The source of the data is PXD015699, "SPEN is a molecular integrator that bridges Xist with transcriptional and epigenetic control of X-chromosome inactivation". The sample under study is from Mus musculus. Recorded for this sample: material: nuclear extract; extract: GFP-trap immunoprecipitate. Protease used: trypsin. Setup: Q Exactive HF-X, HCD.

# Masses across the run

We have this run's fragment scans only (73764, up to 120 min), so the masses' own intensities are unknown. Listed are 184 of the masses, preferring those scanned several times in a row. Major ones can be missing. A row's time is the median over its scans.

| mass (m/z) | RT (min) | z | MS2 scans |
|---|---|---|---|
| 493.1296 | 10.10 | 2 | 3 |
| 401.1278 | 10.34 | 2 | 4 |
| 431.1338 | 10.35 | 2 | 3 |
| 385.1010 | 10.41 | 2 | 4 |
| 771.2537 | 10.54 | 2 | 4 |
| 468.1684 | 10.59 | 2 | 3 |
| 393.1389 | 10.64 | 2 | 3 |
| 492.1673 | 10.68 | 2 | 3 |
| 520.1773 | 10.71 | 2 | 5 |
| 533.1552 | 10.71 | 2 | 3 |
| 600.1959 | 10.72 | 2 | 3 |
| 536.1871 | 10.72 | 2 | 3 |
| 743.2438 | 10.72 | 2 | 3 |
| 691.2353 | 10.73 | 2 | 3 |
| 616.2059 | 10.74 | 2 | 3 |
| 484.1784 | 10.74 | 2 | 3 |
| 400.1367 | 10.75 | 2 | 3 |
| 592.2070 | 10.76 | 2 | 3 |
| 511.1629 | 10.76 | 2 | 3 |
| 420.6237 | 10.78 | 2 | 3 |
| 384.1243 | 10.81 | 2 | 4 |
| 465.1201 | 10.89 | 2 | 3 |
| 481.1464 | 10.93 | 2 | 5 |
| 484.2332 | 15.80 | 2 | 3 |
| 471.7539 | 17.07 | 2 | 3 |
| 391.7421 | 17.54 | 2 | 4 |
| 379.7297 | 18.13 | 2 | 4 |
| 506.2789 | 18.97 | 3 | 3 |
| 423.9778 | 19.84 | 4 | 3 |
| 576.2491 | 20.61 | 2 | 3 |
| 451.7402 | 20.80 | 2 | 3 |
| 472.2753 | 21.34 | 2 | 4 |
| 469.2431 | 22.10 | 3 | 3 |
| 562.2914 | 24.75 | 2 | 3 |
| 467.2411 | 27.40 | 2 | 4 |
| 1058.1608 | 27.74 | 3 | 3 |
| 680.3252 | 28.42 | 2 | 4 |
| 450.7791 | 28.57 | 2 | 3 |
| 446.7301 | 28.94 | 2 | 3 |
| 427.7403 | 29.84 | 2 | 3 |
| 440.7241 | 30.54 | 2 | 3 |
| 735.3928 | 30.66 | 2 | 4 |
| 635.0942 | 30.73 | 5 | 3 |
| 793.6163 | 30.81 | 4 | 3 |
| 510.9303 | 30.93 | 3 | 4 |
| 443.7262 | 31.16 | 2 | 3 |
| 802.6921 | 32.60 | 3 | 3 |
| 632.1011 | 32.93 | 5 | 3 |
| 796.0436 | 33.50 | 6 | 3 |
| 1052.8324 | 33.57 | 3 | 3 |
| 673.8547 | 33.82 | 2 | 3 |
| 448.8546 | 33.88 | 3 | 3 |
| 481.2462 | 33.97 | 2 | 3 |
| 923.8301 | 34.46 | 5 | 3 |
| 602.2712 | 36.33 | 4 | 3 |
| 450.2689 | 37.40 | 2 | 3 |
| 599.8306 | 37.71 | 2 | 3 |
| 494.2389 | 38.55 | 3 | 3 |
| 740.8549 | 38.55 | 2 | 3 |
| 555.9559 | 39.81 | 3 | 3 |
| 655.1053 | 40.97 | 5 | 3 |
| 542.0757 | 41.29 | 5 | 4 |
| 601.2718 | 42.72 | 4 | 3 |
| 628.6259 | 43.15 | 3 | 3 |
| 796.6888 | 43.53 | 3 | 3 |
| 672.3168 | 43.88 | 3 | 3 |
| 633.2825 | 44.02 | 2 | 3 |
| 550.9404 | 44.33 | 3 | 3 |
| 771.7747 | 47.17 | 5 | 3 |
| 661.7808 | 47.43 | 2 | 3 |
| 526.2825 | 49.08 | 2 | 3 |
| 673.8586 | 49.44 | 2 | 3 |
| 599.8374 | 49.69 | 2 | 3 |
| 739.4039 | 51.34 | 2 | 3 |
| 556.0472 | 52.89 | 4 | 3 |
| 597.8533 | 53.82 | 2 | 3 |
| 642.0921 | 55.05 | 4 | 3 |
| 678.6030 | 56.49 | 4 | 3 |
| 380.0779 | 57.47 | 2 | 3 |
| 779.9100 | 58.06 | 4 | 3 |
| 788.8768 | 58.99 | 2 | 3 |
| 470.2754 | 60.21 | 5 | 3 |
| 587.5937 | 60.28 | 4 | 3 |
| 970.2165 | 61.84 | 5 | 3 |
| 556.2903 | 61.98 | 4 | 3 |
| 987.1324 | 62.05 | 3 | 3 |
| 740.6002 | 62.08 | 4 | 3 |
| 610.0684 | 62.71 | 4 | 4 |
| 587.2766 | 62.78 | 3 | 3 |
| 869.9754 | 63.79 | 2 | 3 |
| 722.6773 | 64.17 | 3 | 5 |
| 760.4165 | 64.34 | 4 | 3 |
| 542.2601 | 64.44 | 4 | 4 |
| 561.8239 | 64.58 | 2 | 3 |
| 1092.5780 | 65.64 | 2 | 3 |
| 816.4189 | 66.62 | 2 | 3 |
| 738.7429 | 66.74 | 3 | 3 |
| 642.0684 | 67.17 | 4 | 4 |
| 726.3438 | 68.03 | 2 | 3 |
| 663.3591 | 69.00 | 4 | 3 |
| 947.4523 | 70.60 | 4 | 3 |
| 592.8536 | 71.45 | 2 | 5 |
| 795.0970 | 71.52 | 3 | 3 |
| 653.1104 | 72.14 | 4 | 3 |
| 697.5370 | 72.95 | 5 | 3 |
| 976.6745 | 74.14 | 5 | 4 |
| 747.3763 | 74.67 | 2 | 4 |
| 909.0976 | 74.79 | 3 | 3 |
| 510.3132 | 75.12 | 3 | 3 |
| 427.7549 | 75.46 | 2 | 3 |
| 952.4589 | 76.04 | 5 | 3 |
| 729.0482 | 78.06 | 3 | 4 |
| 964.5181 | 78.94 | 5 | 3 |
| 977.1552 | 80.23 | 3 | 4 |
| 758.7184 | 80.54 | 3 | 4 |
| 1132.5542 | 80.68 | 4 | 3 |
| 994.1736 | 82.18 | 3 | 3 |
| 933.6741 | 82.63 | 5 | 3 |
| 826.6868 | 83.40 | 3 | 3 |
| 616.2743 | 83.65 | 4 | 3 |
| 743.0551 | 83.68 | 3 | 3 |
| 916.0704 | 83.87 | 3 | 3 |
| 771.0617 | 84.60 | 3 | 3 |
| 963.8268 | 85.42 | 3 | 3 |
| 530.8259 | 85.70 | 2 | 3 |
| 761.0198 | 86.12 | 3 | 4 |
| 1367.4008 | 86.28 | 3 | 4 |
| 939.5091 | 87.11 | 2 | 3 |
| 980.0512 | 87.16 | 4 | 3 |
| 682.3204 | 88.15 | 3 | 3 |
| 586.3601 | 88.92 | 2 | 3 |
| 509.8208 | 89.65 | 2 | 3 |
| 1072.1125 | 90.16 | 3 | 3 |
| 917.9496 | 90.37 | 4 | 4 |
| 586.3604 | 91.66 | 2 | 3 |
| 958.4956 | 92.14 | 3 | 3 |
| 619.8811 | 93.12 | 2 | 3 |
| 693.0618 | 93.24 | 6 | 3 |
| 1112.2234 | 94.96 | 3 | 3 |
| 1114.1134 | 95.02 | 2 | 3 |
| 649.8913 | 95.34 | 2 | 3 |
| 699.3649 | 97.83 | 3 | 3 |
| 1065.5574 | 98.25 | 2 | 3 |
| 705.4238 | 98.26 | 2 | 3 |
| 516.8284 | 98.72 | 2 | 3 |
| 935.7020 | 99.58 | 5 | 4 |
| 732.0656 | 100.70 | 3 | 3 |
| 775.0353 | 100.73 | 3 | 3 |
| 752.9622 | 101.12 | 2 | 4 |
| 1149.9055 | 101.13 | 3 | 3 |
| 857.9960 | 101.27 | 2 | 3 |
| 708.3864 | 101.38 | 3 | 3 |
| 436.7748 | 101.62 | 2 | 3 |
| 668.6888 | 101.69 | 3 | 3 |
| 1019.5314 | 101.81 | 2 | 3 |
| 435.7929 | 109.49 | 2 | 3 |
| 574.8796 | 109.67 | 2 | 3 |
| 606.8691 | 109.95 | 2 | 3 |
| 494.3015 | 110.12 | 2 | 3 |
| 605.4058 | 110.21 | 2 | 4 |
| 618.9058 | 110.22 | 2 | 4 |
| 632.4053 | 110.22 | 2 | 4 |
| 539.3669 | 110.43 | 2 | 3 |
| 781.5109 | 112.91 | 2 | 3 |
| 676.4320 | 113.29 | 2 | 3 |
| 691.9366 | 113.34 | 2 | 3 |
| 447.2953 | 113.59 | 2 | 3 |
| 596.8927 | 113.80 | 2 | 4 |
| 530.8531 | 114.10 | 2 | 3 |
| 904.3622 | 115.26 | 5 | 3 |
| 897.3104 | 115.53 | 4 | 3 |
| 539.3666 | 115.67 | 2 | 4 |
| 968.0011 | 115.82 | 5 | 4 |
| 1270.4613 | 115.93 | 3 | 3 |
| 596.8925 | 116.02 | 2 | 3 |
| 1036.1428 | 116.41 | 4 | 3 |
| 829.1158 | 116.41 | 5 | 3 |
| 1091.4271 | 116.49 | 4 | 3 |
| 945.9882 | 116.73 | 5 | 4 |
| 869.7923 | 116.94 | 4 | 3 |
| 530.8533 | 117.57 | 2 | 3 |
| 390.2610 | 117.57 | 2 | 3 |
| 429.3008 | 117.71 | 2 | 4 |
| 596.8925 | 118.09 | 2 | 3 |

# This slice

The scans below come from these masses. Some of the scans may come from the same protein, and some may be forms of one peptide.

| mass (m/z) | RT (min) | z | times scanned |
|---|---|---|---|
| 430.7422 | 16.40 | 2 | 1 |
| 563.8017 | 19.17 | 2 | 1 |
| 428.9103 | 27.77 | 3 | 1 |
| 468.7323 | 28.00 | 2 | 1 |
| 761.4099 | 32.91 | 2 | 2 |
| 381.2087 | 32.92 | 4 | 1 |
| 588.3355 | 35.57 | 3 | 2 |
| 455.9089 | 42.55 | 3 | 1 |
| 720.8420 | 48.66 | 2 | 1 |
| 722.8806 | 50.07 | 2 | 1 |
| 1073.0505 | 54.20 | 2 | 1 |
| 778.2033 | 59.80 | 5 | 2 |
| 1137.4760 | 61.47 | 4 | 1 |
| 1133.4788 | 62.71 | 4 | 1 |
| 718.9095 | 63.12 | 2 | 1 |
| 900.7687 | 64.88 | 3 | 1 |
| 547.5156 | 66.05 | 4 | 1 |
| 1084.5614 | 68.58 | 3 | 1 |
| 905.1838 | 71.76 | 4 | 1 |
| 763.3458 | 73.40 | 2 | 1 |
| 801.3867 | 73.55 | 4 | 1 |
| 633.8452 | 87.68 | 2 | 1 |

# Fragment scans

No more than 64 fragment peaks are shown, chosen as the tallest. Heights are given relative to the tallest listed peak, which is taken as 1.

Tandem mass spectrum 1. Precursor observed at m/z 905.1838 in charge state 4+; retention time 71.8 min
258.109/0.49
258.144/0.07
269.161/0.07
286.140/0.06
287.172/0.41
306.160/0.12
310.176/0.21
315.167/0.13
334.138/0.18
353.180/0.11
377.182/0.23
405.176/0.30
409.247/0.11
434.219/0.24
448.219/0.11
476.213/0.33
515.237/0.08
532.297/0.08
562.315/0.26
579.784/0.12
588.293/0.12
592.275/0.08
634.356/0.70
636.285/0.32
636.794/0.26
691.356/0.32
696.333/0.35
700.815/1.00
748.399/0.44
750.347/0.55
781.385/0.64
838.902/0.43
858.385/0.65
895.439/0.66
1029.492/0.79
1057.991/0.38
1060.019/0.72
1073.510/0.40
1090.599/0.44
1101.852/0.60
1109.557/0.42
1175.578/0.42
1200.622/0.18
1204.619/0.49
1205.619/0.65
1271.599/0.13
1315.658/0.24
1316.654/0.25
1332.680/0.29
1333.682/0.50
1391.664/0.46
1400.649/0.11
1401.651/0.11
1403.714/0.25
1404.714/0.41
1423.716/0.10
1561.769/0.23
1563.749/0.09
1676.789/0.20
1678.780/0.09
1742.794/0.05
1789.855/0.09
Peptide: GSGLSMSAARSEHEVSEIIDGLSEQENLEKQMR
ID confidence: probable
Protein: Nuclear receptor corepressor 2 (Ncor2, Q9WU42)
Interpreted peaks:
306.160 y2+
434.219 y3+
562.315 y4+
691.356 y5+
1175.578 y9+
588.293 y9++
1391.664 y11+
696.333 y11++
1561.769 y13+
781.385 y13++
1676.789 y14+
838.902 y14++
1789.855 y15+
895.439 y15++
1060.019 y18++
1109.557 y19++
1101.852 y29+++
315.167 b4+
1271.599 b13+
636.285 b13++
700.815 b14++
750.347 b15++
858.385 b17++
579.784 y9-NH3++
515.237 b6-H2O+
287.172 a4+
258.144 int(EK)
286.140 int(IDG)
Likely co-fragmented peptide: AADFAQDIDINPGAVYK/2 at m/z 904.45, with b3+ 258.109, y2+ 310.176, b4+ 405.176, y3+ 409.247, b5+ 476.213, y6+ 634.356, y7+ 748.399, y11+ 1204.619, y12+ 1332.680, y13+ 1403.714

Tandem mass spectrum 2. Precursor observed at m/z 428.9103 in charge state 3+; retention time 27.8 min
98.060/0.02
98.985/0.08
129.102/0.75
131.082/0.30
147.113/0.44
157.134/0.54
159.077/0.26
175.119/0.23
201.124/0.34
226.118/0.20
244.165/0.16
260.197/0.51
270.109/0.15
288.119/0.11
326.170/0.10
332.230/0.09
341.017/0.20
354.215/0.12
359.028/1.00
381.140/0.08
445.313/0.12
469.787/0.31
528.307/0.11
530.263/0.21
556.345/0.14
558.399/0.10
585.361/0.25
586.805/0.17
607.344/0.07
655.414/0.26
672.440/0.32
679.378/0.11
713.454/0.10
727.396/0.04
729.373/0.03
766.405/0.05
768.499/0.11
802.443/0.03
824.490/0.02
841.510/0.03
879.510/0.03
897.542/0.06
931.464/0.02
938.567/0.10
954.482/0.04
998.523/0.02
Peptide: ASTSPQKPLDLK
ID confidence: confident
Protein: Nuclear receptor corepressor 2 (Ncor2, Q9WU42)
Interpreted peaks:
147.113 y1+
260.197 y2+
585.361 y5+
713.454 y6+
841.510 y7+
938.567 y8+
469.787 y8++
607.344 y11++
159.077 b2+
129.102 y1-H2O+
824.490 y7-NH3+
131.082 a2+
326.170 int(PLD)
354.215 int(PQK)
679.378 int(PQKPLD)

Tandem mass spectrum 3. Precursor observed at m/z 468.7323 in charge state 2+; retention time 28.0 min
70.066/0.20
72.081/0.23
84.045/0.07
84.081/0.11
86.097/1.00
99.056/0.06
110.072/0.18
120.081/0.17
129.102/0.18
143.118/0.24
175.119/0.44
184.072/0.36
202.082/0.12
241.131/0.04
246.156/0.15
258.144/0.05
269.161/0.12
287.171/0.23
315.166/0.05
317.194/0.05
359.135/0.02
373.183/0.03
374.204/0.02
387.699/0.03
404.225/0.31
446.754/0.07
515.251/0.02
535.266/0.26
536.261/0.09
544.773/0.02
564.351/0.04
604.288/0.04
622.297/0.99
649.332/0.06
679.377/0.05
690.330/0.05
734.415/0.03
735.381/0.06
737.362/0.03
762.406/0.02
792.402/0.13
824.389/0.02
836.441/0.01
Peptide: GSGLSMSAAR
ID confidence: confident
Protein: Nuclear receptor corepressor 2 (Ncor2, Q9WU42)
Interpreted peaks:
175.119 y1+
246.156 y2+
317.194 y3+
404.225 y4+
535.266 y5+
622.297 y6+
735.381 y7+
792.402 y8+
202.082 b3+
315.166 b4+
604.288 y6-H2O+
387.699 y8-H2O++
184.072 b3-H2O+
287.171 a4+
258.144 int(SGL)
86.097 immonium L/I

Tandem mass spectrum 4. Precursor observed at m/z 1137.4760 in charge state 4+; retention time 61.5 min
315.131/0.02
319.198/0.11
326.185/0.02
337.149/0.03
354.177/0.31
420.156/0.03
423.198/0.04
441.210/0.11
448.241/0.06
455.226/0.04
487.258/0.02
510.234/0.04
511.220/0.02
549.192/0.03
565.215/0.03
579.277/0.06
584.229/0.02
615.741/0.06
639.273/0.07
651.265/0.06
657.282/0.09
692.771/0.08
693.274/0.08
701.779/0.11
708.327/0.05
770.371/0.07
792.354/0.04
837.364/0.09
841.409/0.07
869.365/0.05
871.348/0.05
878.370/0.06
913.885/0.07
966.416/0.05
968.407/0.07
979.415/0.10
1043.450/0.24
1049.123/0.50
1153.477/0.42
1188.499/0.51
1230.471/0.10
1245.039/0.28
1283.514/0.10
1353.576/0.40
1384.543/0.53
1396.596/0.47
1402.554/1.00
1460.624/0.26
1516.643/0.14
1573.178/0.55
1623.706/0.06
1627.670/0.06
Peptide: SM(ox)ANEANHEETATPQQSSELASMEMNESSRWTEEEMETAK
ID confidence: confident
Protein: Nuclear receptor corepressor 2 (Ncor2, Q9WU42)
Interpreted peaks:
319.198 y3+
448.241 y4+
579.277 y5+
708.327 y6+
837.364 y7+
966.416 y8+
792.354 y13++
979.415 y16++
1188.499 y20++
1245.039 y21++
1396.596 y24++
1460.624 y25++
1573.178 y27++
1049.123 y27+++
1623.706 y28++
420.156 b4+
549.192 b5+
871.348 b8+
565.215 b10++
1230.471 b11+
615.741 b11++
651.265 b12++
1402.554 b13+
701.779 b13++
1627.670 b15+
878.370 b16++
1283.514 b12-H2O+
1384.543 b13-H2O+
692.771 b13-H2O++
693.274 b13-NH3++
869.365 b16-H2O++
315.131 int(ANE)
354.177 int(PQQ)
441.210 int(PQQS)
455.226 int(TPQQ)
657.282 int(PQQSSE)

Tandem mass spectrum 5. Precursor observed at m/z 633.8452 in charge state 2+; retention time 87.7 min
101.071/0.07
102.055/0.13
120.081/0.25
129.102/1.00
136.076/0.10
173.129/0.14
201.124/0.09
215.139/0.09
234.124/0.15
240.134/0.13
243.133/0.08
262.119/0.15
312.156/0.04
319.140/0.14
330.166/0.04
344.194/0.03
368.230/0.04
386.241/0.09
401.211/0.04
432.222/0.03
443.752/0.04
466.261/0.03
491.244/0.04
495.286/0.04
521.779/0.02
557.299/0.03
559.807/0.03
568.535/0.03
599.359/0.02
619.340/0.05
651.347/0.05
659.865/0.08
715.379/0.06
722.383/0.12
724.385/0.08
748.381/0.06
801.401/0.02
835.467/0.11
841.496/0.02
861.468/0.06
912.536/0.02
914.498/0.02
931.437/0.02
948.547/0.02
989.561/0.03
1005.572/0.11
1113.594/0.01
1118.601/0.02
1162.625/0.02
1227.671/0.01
Peptide: NFGLIASFLER
ID confidence: confident
Protein: Nuclear receptor corepressor 2 (Ncor2, Q9WU42)
Interpreted peaks:
651.347 y5+
722.383 y6+
835.467 y7+
948.547 y8+
1005.572 y9+
262.119 b2+
319.140 b3+
432.222 b4+
466.261 y8-NH3++
234.124 a2+
102.055 immonium E
120.081 immonium F

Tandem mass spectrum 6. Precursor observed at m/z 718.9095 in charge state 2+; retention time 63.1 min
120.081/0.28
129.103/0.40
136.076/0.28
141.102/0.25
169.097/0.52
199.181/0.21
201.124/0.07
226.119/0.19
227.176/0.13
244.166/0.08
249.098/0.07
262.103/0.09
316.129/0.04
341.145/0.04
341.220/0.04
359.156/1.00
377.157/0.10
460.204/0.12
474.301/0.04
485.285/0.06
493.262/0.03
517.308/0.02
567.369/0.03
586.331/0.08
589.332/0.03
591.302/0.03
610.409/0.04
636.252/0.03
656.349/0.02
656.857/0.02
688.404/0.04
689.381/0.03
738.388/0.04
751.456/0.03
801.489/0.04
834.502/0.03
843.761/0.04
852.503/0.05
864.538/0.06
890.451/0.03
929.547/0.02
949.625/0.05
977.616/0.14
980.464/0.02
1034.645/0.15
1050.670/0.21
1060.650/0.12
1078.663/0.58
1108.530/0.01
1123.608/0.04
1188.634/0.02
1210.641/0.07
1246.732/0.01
Peptide: LLSPRPSLLTPAGD
ID confidence: confident
Protein: Nuclear receptor corepressor 2 (Ncor2, Q9WU42)
Interpreted peaks:
262.103 y3+
359.156 y4+
460.204 y5+
1123.608 y11+
1210.641 y12+
227.176 b2+
567.369 b5+
751.456 b7+
864.538 b8+
977.616 b9+
1078.663 b10+
341.145 y4-H2O+
1060.650 b10-H2O+
199.181 a2+
949.625 a9+
1050.670 a10+
141.102 int(PA-CO)
169.097 int(PA)
201.124 int(LS)
226.119 int(PAG)

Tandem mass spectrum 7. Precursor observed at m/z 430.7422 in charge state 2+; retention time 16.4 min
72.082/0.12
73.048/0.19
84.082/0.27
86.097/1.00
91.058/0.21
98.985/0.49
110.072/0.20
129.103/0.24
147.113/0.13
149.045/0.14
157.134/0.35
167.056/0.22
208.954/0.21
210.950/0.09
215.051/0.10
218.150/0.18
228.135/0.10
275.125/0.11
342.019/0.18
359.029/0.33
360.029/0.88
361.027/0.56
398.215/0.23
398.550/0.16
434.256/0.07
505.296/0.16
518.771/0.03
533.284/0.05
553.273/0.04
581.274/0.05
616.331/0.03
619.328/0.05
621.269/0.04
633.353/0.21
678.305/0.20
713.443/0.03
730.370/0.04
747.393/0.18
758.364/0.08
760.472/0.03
Peptide: INQAMRK
ID confidence: confident
Protein: Nuclear receptor corepressor 2 (Ncor2, Q9WU42)
Interpreted peaks:
147.113 y1+
434.256 y3+
505.296 y4+
633.353 y5+
747.393 y6+
228.135 b2+
129.103 y1-H2O+
616.331 y5-NH3+
730.370 y6-NH3+
84.082 immonium K-NH3
86.097 immonium L/I

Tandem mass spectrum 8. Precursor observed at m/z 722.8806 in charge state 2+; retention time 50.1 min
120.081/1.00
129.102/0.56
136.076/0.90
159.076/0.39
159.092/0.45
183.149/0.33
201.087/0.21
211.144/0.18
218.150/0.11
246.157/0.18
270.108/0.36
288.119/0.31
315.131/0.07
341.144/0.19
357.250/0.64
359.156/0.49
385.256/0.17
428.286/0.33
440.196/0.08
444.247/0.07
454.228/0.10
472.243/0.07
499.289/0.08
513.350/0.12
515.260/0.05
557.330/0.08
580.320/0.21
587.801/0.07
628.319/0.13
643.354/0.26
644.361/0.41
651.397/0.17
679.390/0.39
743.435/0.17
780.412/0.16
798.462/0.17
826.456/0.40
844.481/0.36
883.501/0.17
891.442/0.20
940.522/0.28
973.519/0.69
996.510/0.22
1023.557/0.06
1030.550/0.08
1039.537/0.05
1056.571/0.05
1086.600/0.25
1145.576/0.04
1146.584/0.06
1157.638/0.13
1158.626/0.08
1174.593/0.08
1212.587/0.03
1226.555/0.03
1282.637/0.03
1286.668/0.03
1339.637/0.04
Peptide: GTEAIETVSEAPLK
ID confidence: confident
Protein: Nuclear receptor corepressor 2 (Ncor2, Q9WU42)
Interpreted peaks:
357.250 y3+
428.286 y4+
557.330 y5+
644.361 y6+
743.435 y7+
844.481 y8+
973.519 y9+
1086.600 y10+
1157.638 y11+
159.076 b2+
288.119 b3+
359.156 b4+
472.243 b5+
129.102 y1-H2O+
270.108 b3-H2O+
341.144 b4-H2O+
454.228 b5-H2O+
444.247 a5+
183.149 int(PL-CO)
201.087 int(EA)
211.144 int(PL)

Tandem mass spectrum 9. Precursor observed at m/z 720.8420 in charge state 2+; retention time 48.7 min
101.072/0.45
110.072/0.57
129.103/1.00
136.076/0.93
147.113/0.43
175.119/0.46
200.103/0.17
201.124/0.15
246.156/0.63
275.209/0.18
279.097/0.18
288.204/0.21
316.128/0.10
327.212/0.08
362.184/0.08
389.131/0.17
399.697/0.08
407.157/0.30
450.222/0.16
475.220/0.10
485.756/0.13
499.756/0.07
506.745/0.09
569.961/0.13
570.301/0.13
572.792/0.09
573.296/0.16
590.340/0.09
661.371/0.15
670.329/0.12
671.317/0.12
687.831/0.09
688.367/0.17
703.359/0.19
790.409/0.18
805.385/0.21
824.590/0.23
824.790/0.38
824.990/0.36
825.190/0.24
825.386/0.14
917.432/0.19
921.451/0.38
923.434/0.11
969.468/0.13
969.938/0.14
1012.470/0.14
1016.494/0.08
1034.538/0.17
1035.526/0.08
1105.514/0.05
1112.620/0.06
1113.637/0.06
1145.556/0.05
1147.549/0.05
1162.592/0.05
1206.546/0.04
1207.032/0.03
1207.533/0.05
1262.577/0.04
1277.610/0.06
Peptide: YDQLMEAWEKK
ID confidence: confident
Protein: Nuclear receptor corepressor 2 (Ncor2, Q9WU42) (or a close relative)
Interpreted peaks:
147.113 y1+
275.209 y2+
590.340 y4+
661.371 y5+
790.409 y6+
921.451 y7+
1034.538 y8+
1162.592 y9+
1277.610 y10+
279.097 b2+
407.157 b3+
129.103 y1-H2O+
573.296 y4-NH3+
1145.556 y9-NH3+
572.792 y9-H2O++
101.072 immonium Q
136.076 immonium Y

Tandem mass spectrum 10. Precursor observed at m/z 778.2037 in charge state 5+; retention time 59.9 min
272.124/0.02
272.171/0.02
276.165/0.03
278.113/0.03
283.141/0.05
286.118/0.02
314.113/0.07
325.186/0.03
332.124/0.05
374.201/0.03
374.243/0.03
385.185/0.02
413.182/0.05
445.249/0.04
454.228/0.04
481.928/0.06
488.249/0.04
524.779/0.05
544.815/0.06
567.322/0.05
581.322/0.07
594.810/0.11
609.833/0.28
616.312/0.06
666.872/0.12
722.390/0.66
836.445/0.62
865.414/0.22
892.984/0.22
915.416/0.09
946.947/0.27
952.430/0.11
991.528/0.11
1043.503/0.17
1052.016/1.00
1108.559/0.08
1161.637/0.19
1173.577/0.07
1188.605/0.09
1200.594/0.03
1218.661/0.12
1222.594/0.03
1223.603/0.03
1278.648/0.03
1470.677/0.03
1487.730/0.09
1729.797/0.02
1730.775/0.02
Peptide: AEAAHRILEGLGPQVELPLYNQPSDTRQYHENIK
ID confidence: probable
Protein: Nuclear receptor corepressor 2 (Ncor2, Q9WU42)
Interpreted peaks:
374.243 y3+
1188.605 y9+
594.810 y9++
1487.730 y12+
865.414 y14++
946.947 y15++
1052.016 y17++
1108.559 y18++
272.124 b3+
991.528 b9+
524.779 b10++
1161.637 b11+
581.322 b11++
1218.661 b12+
609.833 b12++
722.390 b14++
481.928 b14+++
836.445 b16++
892.984 b17++
1043.503 y17-NH3++
278.113 int(YN)
283.141 int(GPQ)
325.186 int(PQV)
454.228 int(PQVE)
488.249 int(PLYN)
616.312 int(PLYNQ)

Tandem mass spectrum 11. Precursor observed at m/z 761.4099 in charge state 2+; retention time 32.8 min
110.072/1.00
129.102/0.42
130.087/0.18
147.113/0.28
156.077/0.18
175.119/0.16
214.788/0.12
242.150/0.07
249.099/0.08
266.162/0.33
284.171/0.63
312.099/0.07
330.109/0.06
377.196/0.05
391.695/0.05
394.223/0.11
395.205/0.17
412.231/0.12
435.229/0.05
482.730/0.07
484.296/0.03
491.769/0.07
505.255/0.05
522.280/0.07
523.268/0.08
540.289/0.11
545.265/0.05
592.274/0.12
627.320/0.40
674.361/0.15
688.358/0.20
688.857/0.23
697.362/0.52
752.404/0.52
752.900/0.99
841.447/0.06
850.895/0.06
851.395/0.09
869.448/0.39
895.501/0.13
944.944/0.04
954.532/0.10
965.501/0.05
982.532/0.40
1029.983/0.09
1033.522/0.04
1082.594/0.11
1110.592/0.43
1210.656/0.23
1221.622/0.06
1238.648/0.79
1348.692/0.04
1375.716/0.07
Peptide: RQNLDEILQQHK
ID confidence: confident
Protein: Nuclear receptor corepressor 2 (Ncor2, Q9WU42)
Interpreted peaks:
147.113 y1+
284.171 y2+
412.231 y3+
540.289 y4+
895.501 y7+
627.320 b5+
869.448 b7+
435.229 b7++
982.532 b8+
491.769 b8++
1110.592 b9+
1238.648 b10+
1375.716 b11+
688.358 b11++
129.102 y1-H2O+
130.087 y1-NH3+
266.162 y2-H2O+
395.205 y3-NH3+
522.280 y4-H2O+
1348.692 y11-NH3+
674.361 y11-H2O++
965.501 b8-NH3+
1221.622 b10-NH3+
841.447 a7+
954.532 a8+
1082.594 a9+
1210.656 a10+
752.404 p-H2O++
752.900 p-NH3++
242.150 int(LQ)
110.072 immonium H
688.857 b11++ isotope

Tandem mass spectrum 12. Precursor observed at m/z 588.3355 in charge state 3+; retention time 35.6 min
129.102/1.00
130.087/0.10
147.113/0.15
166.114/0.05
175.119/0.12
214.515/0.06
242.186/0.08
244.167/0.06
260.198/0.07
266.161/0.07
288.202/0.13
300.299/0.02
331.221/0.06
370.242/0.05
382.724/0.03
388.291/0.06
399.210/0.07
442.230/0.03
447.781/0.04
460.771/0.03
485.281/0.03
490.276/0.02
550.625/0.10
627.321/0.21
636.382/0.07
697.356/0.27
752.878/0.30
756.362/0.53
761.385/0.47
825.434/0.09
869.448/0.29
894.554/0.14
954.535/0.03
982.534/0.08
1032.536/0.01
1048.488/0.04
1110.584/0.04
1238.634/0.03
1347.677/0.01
Compared with scan 11, this peptide measures about 241.18 Da heavier. Recurring here: that scan's b5+, b7+, b8+, b9+, b10+ and y1+.
Peptide: RQNLDEILQQHKLK
ID confidence: confident
Protein: Nuclear receptor corepressor 2 (Ncor2, Q9WU42)
Interpreted peaks:
147.113 y1+
260.198 y2+
388.291 y3+
894.554 y7+
447.781 y7++
399.210 b3+
627.321 b5+
756.362 b6+
869.448 b7+
982.534 b8+
1110.584 b9+
1238.634 b10+
129.102 y1-H2O+
130.087 y1-NH3+
242.186 y2-H2O+
636.382 y5-NH3+
382.724 y6-NH3++
954.535 a8+

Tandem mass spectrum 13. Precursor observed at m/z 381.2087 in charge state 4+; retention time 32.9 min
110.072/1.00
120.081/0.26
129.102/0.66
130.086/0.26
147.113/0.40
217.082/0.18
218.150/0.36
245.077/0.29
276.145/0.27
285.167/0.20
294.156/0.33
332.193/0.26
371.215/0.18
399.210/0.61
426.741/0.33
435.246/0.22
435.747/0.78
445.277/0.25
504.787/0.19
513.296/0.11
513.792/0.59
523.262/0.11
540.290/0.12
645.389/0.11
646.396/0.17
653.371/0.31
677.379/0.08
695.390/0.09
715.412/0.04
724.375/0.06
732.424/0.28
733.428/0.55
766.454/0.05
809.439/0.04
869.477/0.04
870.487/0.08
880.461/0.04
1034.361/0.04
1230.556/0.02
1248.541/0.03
Against scan 12, this peptide measures about 241.18 Da lighter. The peaks in common include that scan's b3+ and y1+. Moved by the same mass: that scan's y7+ to 653.371 (y5+ here).
Peptide: RQNLDEILQQHK
ID confidence: confident
Protein: Nuclear receptor corepressor 2 (Ncor2, Q9WU42)
Interpreted peaks:
147.113 y1+
540.290 y4+
653.371 y5+
766.454 y6+
285.167 b2+
399.210 b3+
129.102 y1-H2O+
130.086 y1-NH3+
523.262 y4-NH3+
371.215 a3+
110.072 immonium H

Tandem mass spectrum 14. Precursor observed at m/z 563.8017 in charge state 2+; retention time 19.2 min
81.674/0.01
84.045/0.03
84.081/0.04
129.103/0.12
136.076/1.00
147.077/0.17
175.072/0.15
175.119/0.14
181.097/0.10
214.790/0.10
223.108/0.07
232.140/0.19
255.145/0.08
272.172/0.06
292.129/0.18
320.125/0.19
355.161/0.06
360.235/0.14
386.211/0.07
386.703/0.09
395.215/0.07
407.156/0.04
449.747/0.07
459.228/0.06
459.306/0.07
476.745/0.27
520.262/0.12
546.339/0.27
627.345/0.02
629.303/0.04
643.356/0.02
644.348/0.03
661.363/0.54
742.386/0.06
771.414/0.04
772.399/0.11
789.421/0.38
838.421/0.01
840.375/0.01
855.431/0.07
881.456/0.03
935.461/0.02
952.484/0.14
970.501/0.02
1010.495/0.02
Peptide: VERIENNPR
ID confidence: confident
Protein: Nuclear receptor corepressor 2 (Ncor2, Q9WU42)
Interpreted peaks:
175.119 y1+
272.172 y2+
386.211 y3+
629.303 y5+
742.386 y6+
449.747 y7++
627.345 b5+
855.431 b7+
952.484 b8+
476.745 b8++
255.145 y2-NH3+
881.456 y7-NH3+
1010.495 y8-NH3+
935.461 b8-NH3+
84.045 immonium E-H2O

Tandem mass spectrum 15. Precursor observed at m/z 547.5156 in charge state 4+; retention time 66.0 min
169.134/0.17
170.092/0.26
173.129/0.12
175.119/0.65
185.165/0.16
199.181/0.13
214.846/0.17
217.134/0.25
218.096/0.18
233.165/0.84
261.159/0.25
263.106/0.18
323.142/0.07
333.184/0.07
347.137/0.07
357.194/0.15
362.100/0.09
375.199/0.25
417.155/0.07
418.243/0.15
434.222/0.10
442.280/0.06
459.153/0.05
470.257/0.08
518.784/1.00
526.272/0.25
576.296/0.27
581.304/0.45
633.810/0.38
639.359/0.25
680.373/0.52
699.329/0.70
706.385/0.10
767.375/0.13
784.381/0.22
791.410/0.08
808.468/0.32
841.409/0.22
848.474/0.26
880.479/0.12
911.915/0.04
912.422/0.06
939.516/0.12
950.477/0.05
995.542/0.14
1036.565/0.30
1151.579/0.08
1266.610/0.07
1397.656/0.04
Peptide: FINMNGLMDDPMKVYKDR
ID confidence: confident
Protein: Nuclear receptor corepressor 2 (Ncor2, Q9WU42)
Interpreted peaks:
175.119 y1+
418.243 y3+
581.304 y4+
680.373 y5+
808.468 y6+
939.516 y7+
470.257 y7++
1036.565 y8+
518.784 y8++
1151.579 y9+
576.296 y9++
1266.610 y10+
633.810 y10++
1397.656 y11+
699.329 y11++
784.381 y13++
841.409 y14++
261.159 b2+
375.199 b3+
357.194 b3-H2O+
233.165 a2+
362.100 int(MDD)
417.155 int(NMNG)
459.153 int(MDDP)

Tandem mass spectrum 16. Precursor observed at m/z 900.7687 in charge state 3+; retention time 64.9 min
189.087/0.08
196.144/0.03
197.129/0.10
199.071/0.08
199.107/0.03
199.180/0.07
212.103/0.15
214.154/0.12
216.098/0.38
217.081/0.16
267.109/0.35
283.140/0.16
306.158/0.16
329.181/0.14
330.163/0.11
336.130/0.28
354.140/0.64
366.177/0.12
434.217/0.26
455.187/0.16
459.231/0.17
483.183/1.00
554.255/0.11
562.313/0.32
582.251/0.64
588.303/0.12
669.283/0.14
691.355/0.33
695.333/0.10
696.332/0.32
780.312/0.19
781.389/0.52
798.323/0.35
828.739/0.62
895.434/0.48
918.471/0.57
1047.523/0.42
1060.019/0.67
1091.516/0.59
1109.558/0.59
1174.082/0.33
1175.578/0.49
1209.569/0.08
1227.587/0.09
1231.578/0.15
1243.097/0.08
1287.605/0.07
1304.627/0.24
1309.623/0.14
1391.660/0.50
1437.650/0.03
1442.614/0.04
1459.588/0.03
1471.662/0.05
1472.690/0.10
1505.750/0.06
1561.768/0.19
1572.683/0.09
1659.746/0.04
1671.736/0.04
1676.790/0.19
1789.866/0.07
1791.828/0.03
Compared with scan 1, the neutral mass is about 917.42 Da lighter. Shared peaks include that scan's y11++, y13+, y13++, y14+, y15+, y15++, y18++ and y19++.
Peptide: SEHEVSEIIDGLSEQENLEKQMR
ID confidence: confident
Protein: Nuclear receptor corepressor 2 (Ncor2, Q9WU42)
Interpreted peaks:
306.158 y2+
434.217 y3+
562.313 y4+
691.355 y5+
918.471 y7+
1047.523 y8+
1175.578 y9+
588.303 y9++
1304.627 y10+
1391.660 y11+
696.332 y11++
1561.768 y13+
781.389 y13++
1676.790 y14+
1789.866 y15+
895.434 y15++
1060.019 y18++
1109.558 y19++
1174.082 y20++
828.739 y21+++
217.081 b2+
354.140 b3+
483.183 b4+
582.251 b5+
669.283 b6+
798.323 b7+
1309.623 b12+
1287.605 y10-NH3+
1659.746 y14-NH3+
199.071 b2-H2O+
336.130 b3-H2O+
780.312 b7-H2O+
189.087 a2+
455.187 a4+
554.255 a5+
267.109 int(EH)
330.163 int(SEI)
366.177 int(HEV)

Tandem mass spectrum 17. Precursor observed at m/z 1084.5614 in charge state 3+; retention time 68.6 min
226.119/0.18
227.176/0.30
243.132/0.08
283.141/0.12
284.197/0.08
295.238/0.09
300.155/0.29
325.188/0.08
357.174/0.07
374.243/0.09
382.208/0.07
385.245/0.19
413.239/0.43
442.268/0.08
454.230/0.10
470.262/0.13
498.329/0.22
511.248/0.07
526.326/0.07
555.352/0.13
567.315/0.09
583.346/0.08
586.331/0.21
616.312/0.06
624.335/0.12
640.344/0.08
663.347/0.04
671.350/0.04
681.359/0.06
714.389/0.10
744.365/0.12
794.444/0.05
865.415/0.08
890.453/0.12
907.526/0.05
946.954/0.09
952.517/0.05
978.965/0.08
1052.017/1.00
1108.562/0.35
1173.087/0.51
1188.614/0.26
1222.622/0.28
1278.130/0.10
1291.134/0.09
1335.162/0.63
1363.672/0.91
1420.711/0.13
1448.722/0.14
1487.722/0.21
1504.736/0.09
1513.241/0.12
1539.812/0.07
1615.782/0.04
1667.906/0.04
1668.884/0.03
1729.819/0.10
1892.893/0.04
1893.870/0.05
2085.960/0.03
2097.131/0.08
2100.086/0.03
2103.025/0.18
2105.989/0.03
Compared with scan 10, this peptide measures about 635.32 Da lighter. Shared peaks include scan 10's y3+, y9+, y12+, y14++, y15++, y17++ and y18++. Shifted by that mass: scan 10's b11+ to 526.326 (b5+ here), b12+ to 583.346 (b6+ here).
Peptide: ILEGLGPQVELPLYNQPSDTRQYHENIK
ID confidence: confident
Protein: Nuclear receptor corepressor 2 (Ncor2, Q9WU42)
Interpreted peaks:
374.243 y3+
640.344 y5+
1188.614 y9+
1487.722 y12+
744.365 y12++
1615.782 y13+
1729.819 y14+
865.415 y14++
1892.893 y15+
946.954 y15++
2103.025 y17+
1052.017 y17++
1108.562 y18++
1173.087 y19++
1222.622 y20++
1335.162 y22++
1363.672 y23++
1448.722 y25++
1513.241 y26++
227.176 b2+
413.239 b4+
526.326 b5+
583.346 b6+
907.526 b9+
1278.130 y21-NH3++
1504.736 y26-NH3++
385.245 a4+
498.329 a5+
555.352 a6+
226.119 int(PQ)
243.132 int(LE)
283.141 int(GPQ)
300.155 int(LEG)
325.188 int(PQV)
357.174 int(QVE)
382.208 int(GPQV)
454.230 int(PQVE)
470.262 int(QVEL)
567.315 int(PQVEL)
616.312 int(PLYNQ)

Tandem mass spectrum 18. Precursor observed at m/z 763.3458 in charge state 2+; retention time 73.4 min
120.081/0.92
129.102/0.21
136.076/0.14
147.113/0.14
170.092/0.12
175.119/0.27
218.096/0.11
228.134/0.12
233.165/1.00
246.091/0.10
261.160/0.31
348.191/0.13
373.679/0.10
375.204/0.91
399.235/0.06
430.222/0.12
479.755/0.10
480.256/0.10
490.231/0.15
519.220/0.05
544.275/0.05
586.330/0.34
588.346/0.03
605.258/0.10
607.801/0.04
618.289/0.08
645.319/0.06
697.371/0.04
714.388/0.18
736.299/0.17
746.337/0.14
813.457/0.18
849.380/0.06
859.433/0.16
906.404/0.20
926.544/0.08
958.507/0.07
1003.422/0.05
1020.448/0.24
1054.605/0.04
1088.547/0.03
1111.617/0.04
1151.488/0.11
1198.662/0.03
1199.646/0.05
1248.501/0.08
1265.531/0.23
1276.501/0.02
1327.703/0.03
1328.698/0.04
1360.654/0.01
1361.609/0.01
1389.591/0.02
Against scan 15, the neutral mass is about 661.36 Da lighter. Recurring here: scan 15's b2+ and b3+. Moved by the same mass: scan 15's y6+ to 147.113 (y1+ here), y9+ to 490.231 (y4+ here), y10+ to 605.258 (y5+ here), y11+ to 736.299 (y6+ here).
Peptide: FINMNGLMDDPMK
ID confidence: confident
Protein: Nuclear receptor corepressor 2 (Ncor2, Q9WU42)
Interpreted peaks:
147.113 y1+
490.231 y4+
605.258 y5+
736.299 y6+
849.380 y7+
906.404 y8+
1020.448 y9+
1265.531 y11+
261.160 b2+
375.204 b3+
1151.488 b10+
129.102 y1-H2O+
1003.422 y9-NH3+
1248.501 y11-NH3+
233.165 a2+
218.096 int(NM-CO)
228.134 int(IN)
246.091 int(NM)
120.081 immonium F

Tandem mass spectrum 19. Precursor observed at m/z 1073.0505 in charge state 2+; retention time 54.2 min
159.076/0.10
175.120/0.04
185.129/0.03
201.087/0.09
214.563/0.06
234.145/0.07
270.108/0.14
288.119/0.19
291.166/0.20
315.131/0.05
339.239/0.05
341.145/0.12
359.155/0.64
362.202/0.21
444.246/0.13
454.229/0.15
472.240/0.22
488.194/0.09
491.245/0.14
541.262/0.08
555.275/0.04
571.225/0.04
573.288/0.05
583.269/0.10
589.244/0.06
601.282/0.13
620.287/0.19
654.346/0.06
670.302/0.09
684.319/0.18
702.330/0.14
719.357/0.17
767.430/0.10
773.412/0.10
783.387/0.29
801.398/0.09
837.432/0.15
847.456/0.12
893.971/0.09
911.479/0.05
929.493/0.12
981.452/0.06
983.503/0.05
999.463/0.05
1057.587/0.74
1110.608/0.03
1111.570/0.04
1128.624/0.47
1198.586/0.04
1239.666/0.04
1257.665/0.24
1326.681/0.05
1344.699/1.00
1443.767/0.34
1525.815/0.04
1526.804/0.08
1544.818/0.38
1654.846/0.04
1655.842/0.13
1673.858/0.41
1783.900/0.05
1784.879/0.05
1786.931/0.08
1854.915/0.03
Relative to scan 8, this peptide measures about 700.34 Da heavier. Recurring here: that scan's b2+, b3+, b4+ and b5+. Moved by the same mass: scan 8's y3+ to 1057.587 (y10+ here), y4+ to 1128.624 (y11+ here), y5+ to 1257.665 (y12+ here), y6+ to 1344.699 (y13+ here), y7+ to 1443.767 (y14+ here).
Peptide: GTEAIETVSEAPLKVEEAGSK
ID confidence: confident
Protein: Nuclear receptor corepressor 2 (Ncor2, Q9WU42)
Interpreted peaks:
234.145 y2+
291.166 y3+
362.202 y4+
491.245 y5+
620.287 y6+
719.357 y7+
847.456 y8+
1057.587 y10+
1128.624 y11+
1257.665 y12+
1344.699 y13+
1443.767 y14+
1544.818 y15+
1673.858 y16+
837.432 y16++
1786.931 y17+
893.971 y17++
929.493 y18++
159.076 b2+
288.119 b3+
359.155 b4+
472.240 b5+
601.282 b6+
702.330 b7+
801.398 b8+
1525.815 b15+
1654.846 b16+
1783.900 b17+
1110.608 y11-H2O+
1239.666 y12-H2O+
1326.681 y13-H2O+
1526.804 y15-H2O+
1655.842 y16-H2O+
270.108 b3-H2O+
341.145 b4-H2O+
454.229 b5-H2O+
583.269 b6-H2O+
684.319 b7-H2O+
783.387 b8-H2O+
999.463 b10-H2O+
444.246 a5+
573.288 a6+
185.129 int(AI)
201.087 int(EA)
339.239 int(PLK)

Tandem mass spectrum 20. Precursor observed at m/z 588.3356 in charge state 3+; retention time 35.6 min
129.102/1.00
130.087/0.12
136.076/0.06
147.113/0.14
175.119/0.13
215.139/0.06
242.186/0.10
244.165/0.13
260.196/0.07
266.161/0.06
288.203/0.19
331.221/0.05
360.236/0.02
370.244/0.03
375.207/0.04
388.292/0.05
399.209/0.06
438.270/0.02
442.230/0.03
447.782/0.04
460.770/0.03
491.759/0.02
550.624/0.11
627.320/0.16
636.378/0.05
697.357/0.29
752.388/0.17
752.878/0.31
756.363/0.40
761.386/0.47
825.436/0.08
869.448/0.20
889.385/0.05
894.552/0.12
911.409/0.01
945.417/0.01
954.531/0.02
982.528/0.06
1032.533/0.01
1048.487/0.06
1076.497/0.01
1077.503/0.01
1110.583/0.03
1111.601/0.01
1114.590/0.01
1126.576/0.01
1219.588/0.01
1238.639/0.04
Same precursor as scan 12 and at about the same time. Recurring here: scan 12's b8+, b9+, b10+, y1+, y2+, y3+, y7+ and y7++.
Peptide: RQNLDEILQQHKLK
ID confidence: confident
Protein: Nuclear receptor corepressor 2 (Ncor2, Q9WU42)
Interpreted peaks:
147.113 y1+
260.196 y2+
388.292 y3+
894.552 y7+
447.782 y7++
399.209 b3+
627.320 b5+
756.363 b6+
869.448 b7+
982.528 b8+
1110.583 b9+
1238.639 b10+
129.102 y1-H2O+
130.087 y1-NH3+
242.186 y2-H2O+
636.378 y5-NH3+
954.531 a8+

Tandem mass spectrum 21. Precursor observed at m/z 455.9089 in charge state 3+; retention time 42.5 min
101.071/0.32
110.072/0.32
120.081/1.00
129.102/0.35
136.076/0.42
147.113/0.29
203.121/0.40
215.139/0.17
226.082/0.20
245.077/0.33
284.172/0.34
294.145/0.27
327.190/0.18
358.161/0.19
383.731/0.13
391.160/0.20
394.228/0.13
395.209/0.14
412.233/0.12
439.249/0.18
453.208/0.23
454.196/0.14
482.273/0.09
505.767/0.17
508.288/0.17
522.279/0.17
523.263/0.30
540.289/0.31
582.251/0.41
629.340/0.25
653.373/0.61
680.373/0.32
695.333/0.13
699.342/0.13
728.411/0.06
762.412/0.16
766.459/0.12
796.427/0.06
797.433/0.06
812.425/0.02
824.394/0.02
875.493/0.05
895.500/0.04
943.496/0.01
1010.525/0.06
Compared with scan 11, this peptide measures about 156.10 Da lighter. The peaks in common include scan 11's y1+, y2+, y3+, y4+ and y7+.
Peptide: QNLDEILQQHK
ID confidence: confident
Protein: Nuclear receptor corepressor 2 (Ncor2, Q9WU42)
Interpreted peaks:
147.113 y1+
284.172 y2+
412.233 y3+
540.289 y4+
653.373 y5+
327.190 y5++
766.459 y6+
383.731 y6++
895.500 y7+
1010.525 y8+
505.767 y8++
129.102 y1-H2O+
522.279 y4-H2O+
523.263 y4-NH3+
439.249 y7-H2O++
226.082 b2-NH3+
453.208 b4-H2O+
454.196 b4-NH3+
582.251 b5-H2O+
695.333 b6-H2O+
101.071 a1+
245.077 int(DE)
358.161 int(LDE)
110.072 immonium H

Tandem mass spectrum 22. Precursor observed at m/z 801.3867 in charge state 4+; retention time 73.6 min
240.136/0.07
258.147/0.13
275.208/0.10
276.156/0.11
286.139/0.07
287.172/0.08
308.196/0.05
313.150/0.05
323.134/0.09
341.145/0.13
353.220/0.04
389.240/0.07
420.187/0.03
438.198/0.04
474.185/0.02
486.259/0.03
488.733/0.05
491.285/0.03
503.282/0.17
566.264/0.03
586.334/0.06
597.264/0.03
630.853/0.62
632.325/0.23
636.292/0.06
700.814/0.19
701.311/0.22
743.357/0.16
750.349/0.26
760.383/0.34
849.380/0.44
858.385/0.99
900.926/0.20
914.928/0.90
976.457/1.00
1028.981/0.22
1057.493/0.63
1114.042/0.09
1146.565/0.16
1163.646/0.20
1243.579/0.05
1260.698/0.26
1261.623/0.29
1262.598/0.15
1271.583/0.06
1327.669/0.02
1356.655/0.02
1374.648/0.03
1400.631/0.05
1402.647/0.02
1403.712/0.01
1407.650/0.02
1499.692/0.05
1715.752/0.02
Compared with scan 1, this peptide measures about 415.19 Da lighter. Recurring here: that scan's b13+, b13++, b14++, b15++ and b17++. Shifted by that mass, divided by the ion's charge: that scan's y9+ to 760.383 (y6+ here), y11+ to 976.457 (y8+ here), y11++ to 488.733 (y8++ here), y13+ to 1146.565 (y10+ here).
Peptide: GSGLSMSAARSEHEVSEIIDGLSEQENLEK
ID confidence: probable
Protein: Nuclear receptor corepressor 2 (Ncor2, Q9WU42)
Interpreted peaks:
276.156 y2+
389.240 y3+
503.282 y4+
632.325 y5+
760.383 y6+
976.457 y8+
488.733 y8++
1146.565 y10+
1271.583 b13+
636.292 b13++
1400.631 b14+
700.814 b14++
1499.692 b15+
750.349 b15++
1715.752 b17+
858.385 b17++
914.928 b18++
1028.981 b20++
1057.493 b21++
1114.042 b22++
1407.650 b27++
258.147 y2-H2O+
486.259 y4-NH3+
743.357 y6-NH3+
1243.579 y11-H2O+
1356.655 y12-H2O+
849.380 b17-H2O++
286.139 int(IDG)
474.185 int(SEQE)
701.311 b14++ isotope

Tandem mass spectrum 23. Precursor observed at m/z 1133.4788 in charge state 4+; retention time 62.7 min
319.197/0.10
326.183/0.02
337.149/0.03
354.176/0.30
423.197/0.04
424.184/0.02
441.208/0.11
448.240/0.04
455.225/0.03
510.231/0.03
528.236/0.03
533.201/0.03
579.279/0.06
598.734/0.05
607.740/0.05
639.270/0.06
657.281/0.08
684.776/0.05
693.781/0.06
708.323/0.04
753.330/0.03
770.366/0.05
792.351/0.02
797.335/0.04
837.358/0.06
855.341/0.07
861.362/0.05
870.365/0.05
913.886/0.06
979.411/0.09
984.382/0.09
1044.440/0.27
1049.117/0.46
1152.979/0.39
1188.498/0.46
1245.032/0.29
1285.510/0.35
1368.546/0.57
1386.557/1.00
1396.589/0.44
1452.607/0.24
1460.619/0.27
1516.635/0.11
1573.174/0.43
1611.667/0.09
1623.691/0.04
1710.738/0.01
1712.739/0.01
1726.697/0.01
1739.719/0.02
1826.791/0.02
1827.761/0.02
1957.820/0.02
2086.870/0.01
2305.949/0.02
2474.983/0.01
Compared with scan 4, the neutral mass is about 15.99 Da lighter. Recurring here: scan 4's y16++, y20++, y21++, y24++, y25++, y27++, y27+++ and y28++. Moved by the same mass, divided by the ion's charge: scan 4's b5+ to 533.201, b8+ to 855.341, b11++ to 607.740, b13+ to 1386.557, b13++ to 693.781.
Peptide: SMANEANHEETATPQQSSELASMEMNESSRWTEEEMETAK
ID confidence: confident
Protein: Nuclear receptor corepressor 2 (Ncor2, Q9WU42)
Interpreted peaks:
319.197 y3+
448.240 y4+
579.279 y5+
708.323 y6+
837.358 y7+
792.351 y13++
1712.739 y14+
1957.820 y16+
979.411 y16++
2086.870 y17+
1152.979 y19++
1188.498 y20++
1245.032 y21++
1396.589 y24++
1460.619 y25++
1573.174 y27++
1049.117 y27+++
1623.691 y28++
533.201 b5+
855.341 b8+
984.382 b9+
607.740 b11++
1285.510 b12+
1386.557 b13+
693.781 b13++
1611.667 b15+
1739.719 b16+
870.365 b16++
913.886 b17++
598.734 b11-H2O++
1368.546 b13-H2O+
684.776 b13-H2O++
797.335 b15-H2O++
861.362 b16-H2O++
354.176 int(PQQ)
441.208 int(PQQS)
455.225 int(TPQQ)
657.281 int(PQQSSE)

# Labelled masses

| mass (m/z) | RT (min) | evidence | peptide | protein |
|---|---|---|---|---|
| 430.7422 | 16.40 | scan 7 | INQAMRK | Ncor2 |
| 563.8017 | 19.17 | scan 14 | VERIENNPR | Ncor2 |
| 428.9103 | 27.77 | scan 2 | ASTSPQKPLDLK | Ncor2 |
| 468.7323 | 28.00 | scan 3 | GSGLSMSAAR | Ncor2 |
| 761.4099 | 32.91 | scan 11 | RQNLDEILQQHK | Ncor2 |
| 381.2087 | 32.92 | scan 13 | RQNLDEILQQHK | Ncor2 |
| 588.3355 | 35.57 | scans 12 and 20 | RQNLDEILQQHKLK | Ncor2 |
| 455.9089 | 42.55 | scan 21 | QNLDEILQQHK | Ncor2 |
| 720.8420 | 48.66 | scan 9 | YDQLMEAWEKK | Ncor2 (or a close relative) |
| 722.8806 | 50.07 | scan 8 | GTEAIETVSEAPLK | Ncor2 |
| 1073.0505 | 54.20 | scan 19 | GTEAIETVSEAPLKVEEAGSK | Ncor2 |
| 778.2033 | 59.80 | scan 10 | AEAAHRILEGLGPQVELPLYNQPSDTRQYHENIK | Ncor2 |
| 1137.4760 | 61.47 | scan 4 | SM(ox)ANEANHEETATPQQSSELASMEMNESSRWTEEEMETAK | Ncor2 |
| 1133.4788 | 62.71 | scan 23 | SMANEANHEETATPQQSSELASMEMNESSRWTEEEMETAK | Ncor2 |
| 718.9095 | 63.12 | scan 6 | LLSPRPSLLTPAGD | Ncor2 |
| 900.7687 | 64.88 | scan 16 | SEHEVSEIIDGLSEQENLEKQMR | Ncor2 |
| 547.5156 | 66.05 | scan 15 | FINMNGLMDDPMKVYKDR | Ncor2 |
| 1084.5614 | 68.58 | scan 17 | ILEGLGPQVELPLYNQPSDTRQYHENIK | Ncor2 |
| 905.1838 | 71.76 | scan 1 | GSGLSMSAARSEHEVSEIIDGLSEQENLEKQMR | Ncor2 |
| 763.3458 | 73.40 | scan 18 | FINMNGLMDDPMK | Ncor2 |
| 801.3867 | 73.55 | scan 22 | GSGLSMSAARSEHEVSEIIDGLSEQENLEK | Ncor2 |
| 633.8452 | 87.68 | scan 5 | NFGLIASFLER | Ncor2 |

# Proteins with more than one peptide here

- Scans 1, 2, 3, 4, 5, 6, 7, 8, 9, 10, 11, 12, 13, 14, 15, 16, 17, 18, 19, 20, 21, 22 and 23: 20 peptides of Nuclear receptor corepressor 2 (Ncor2, Q9WU42). These scans cover residues 238-278, 302-321, 358-390, 409-426, 450-460, 581-620, 655-668, 879-899, 936-949 and 952-963 of its 2472 residues. 1 of the peptides could also come from a close relative.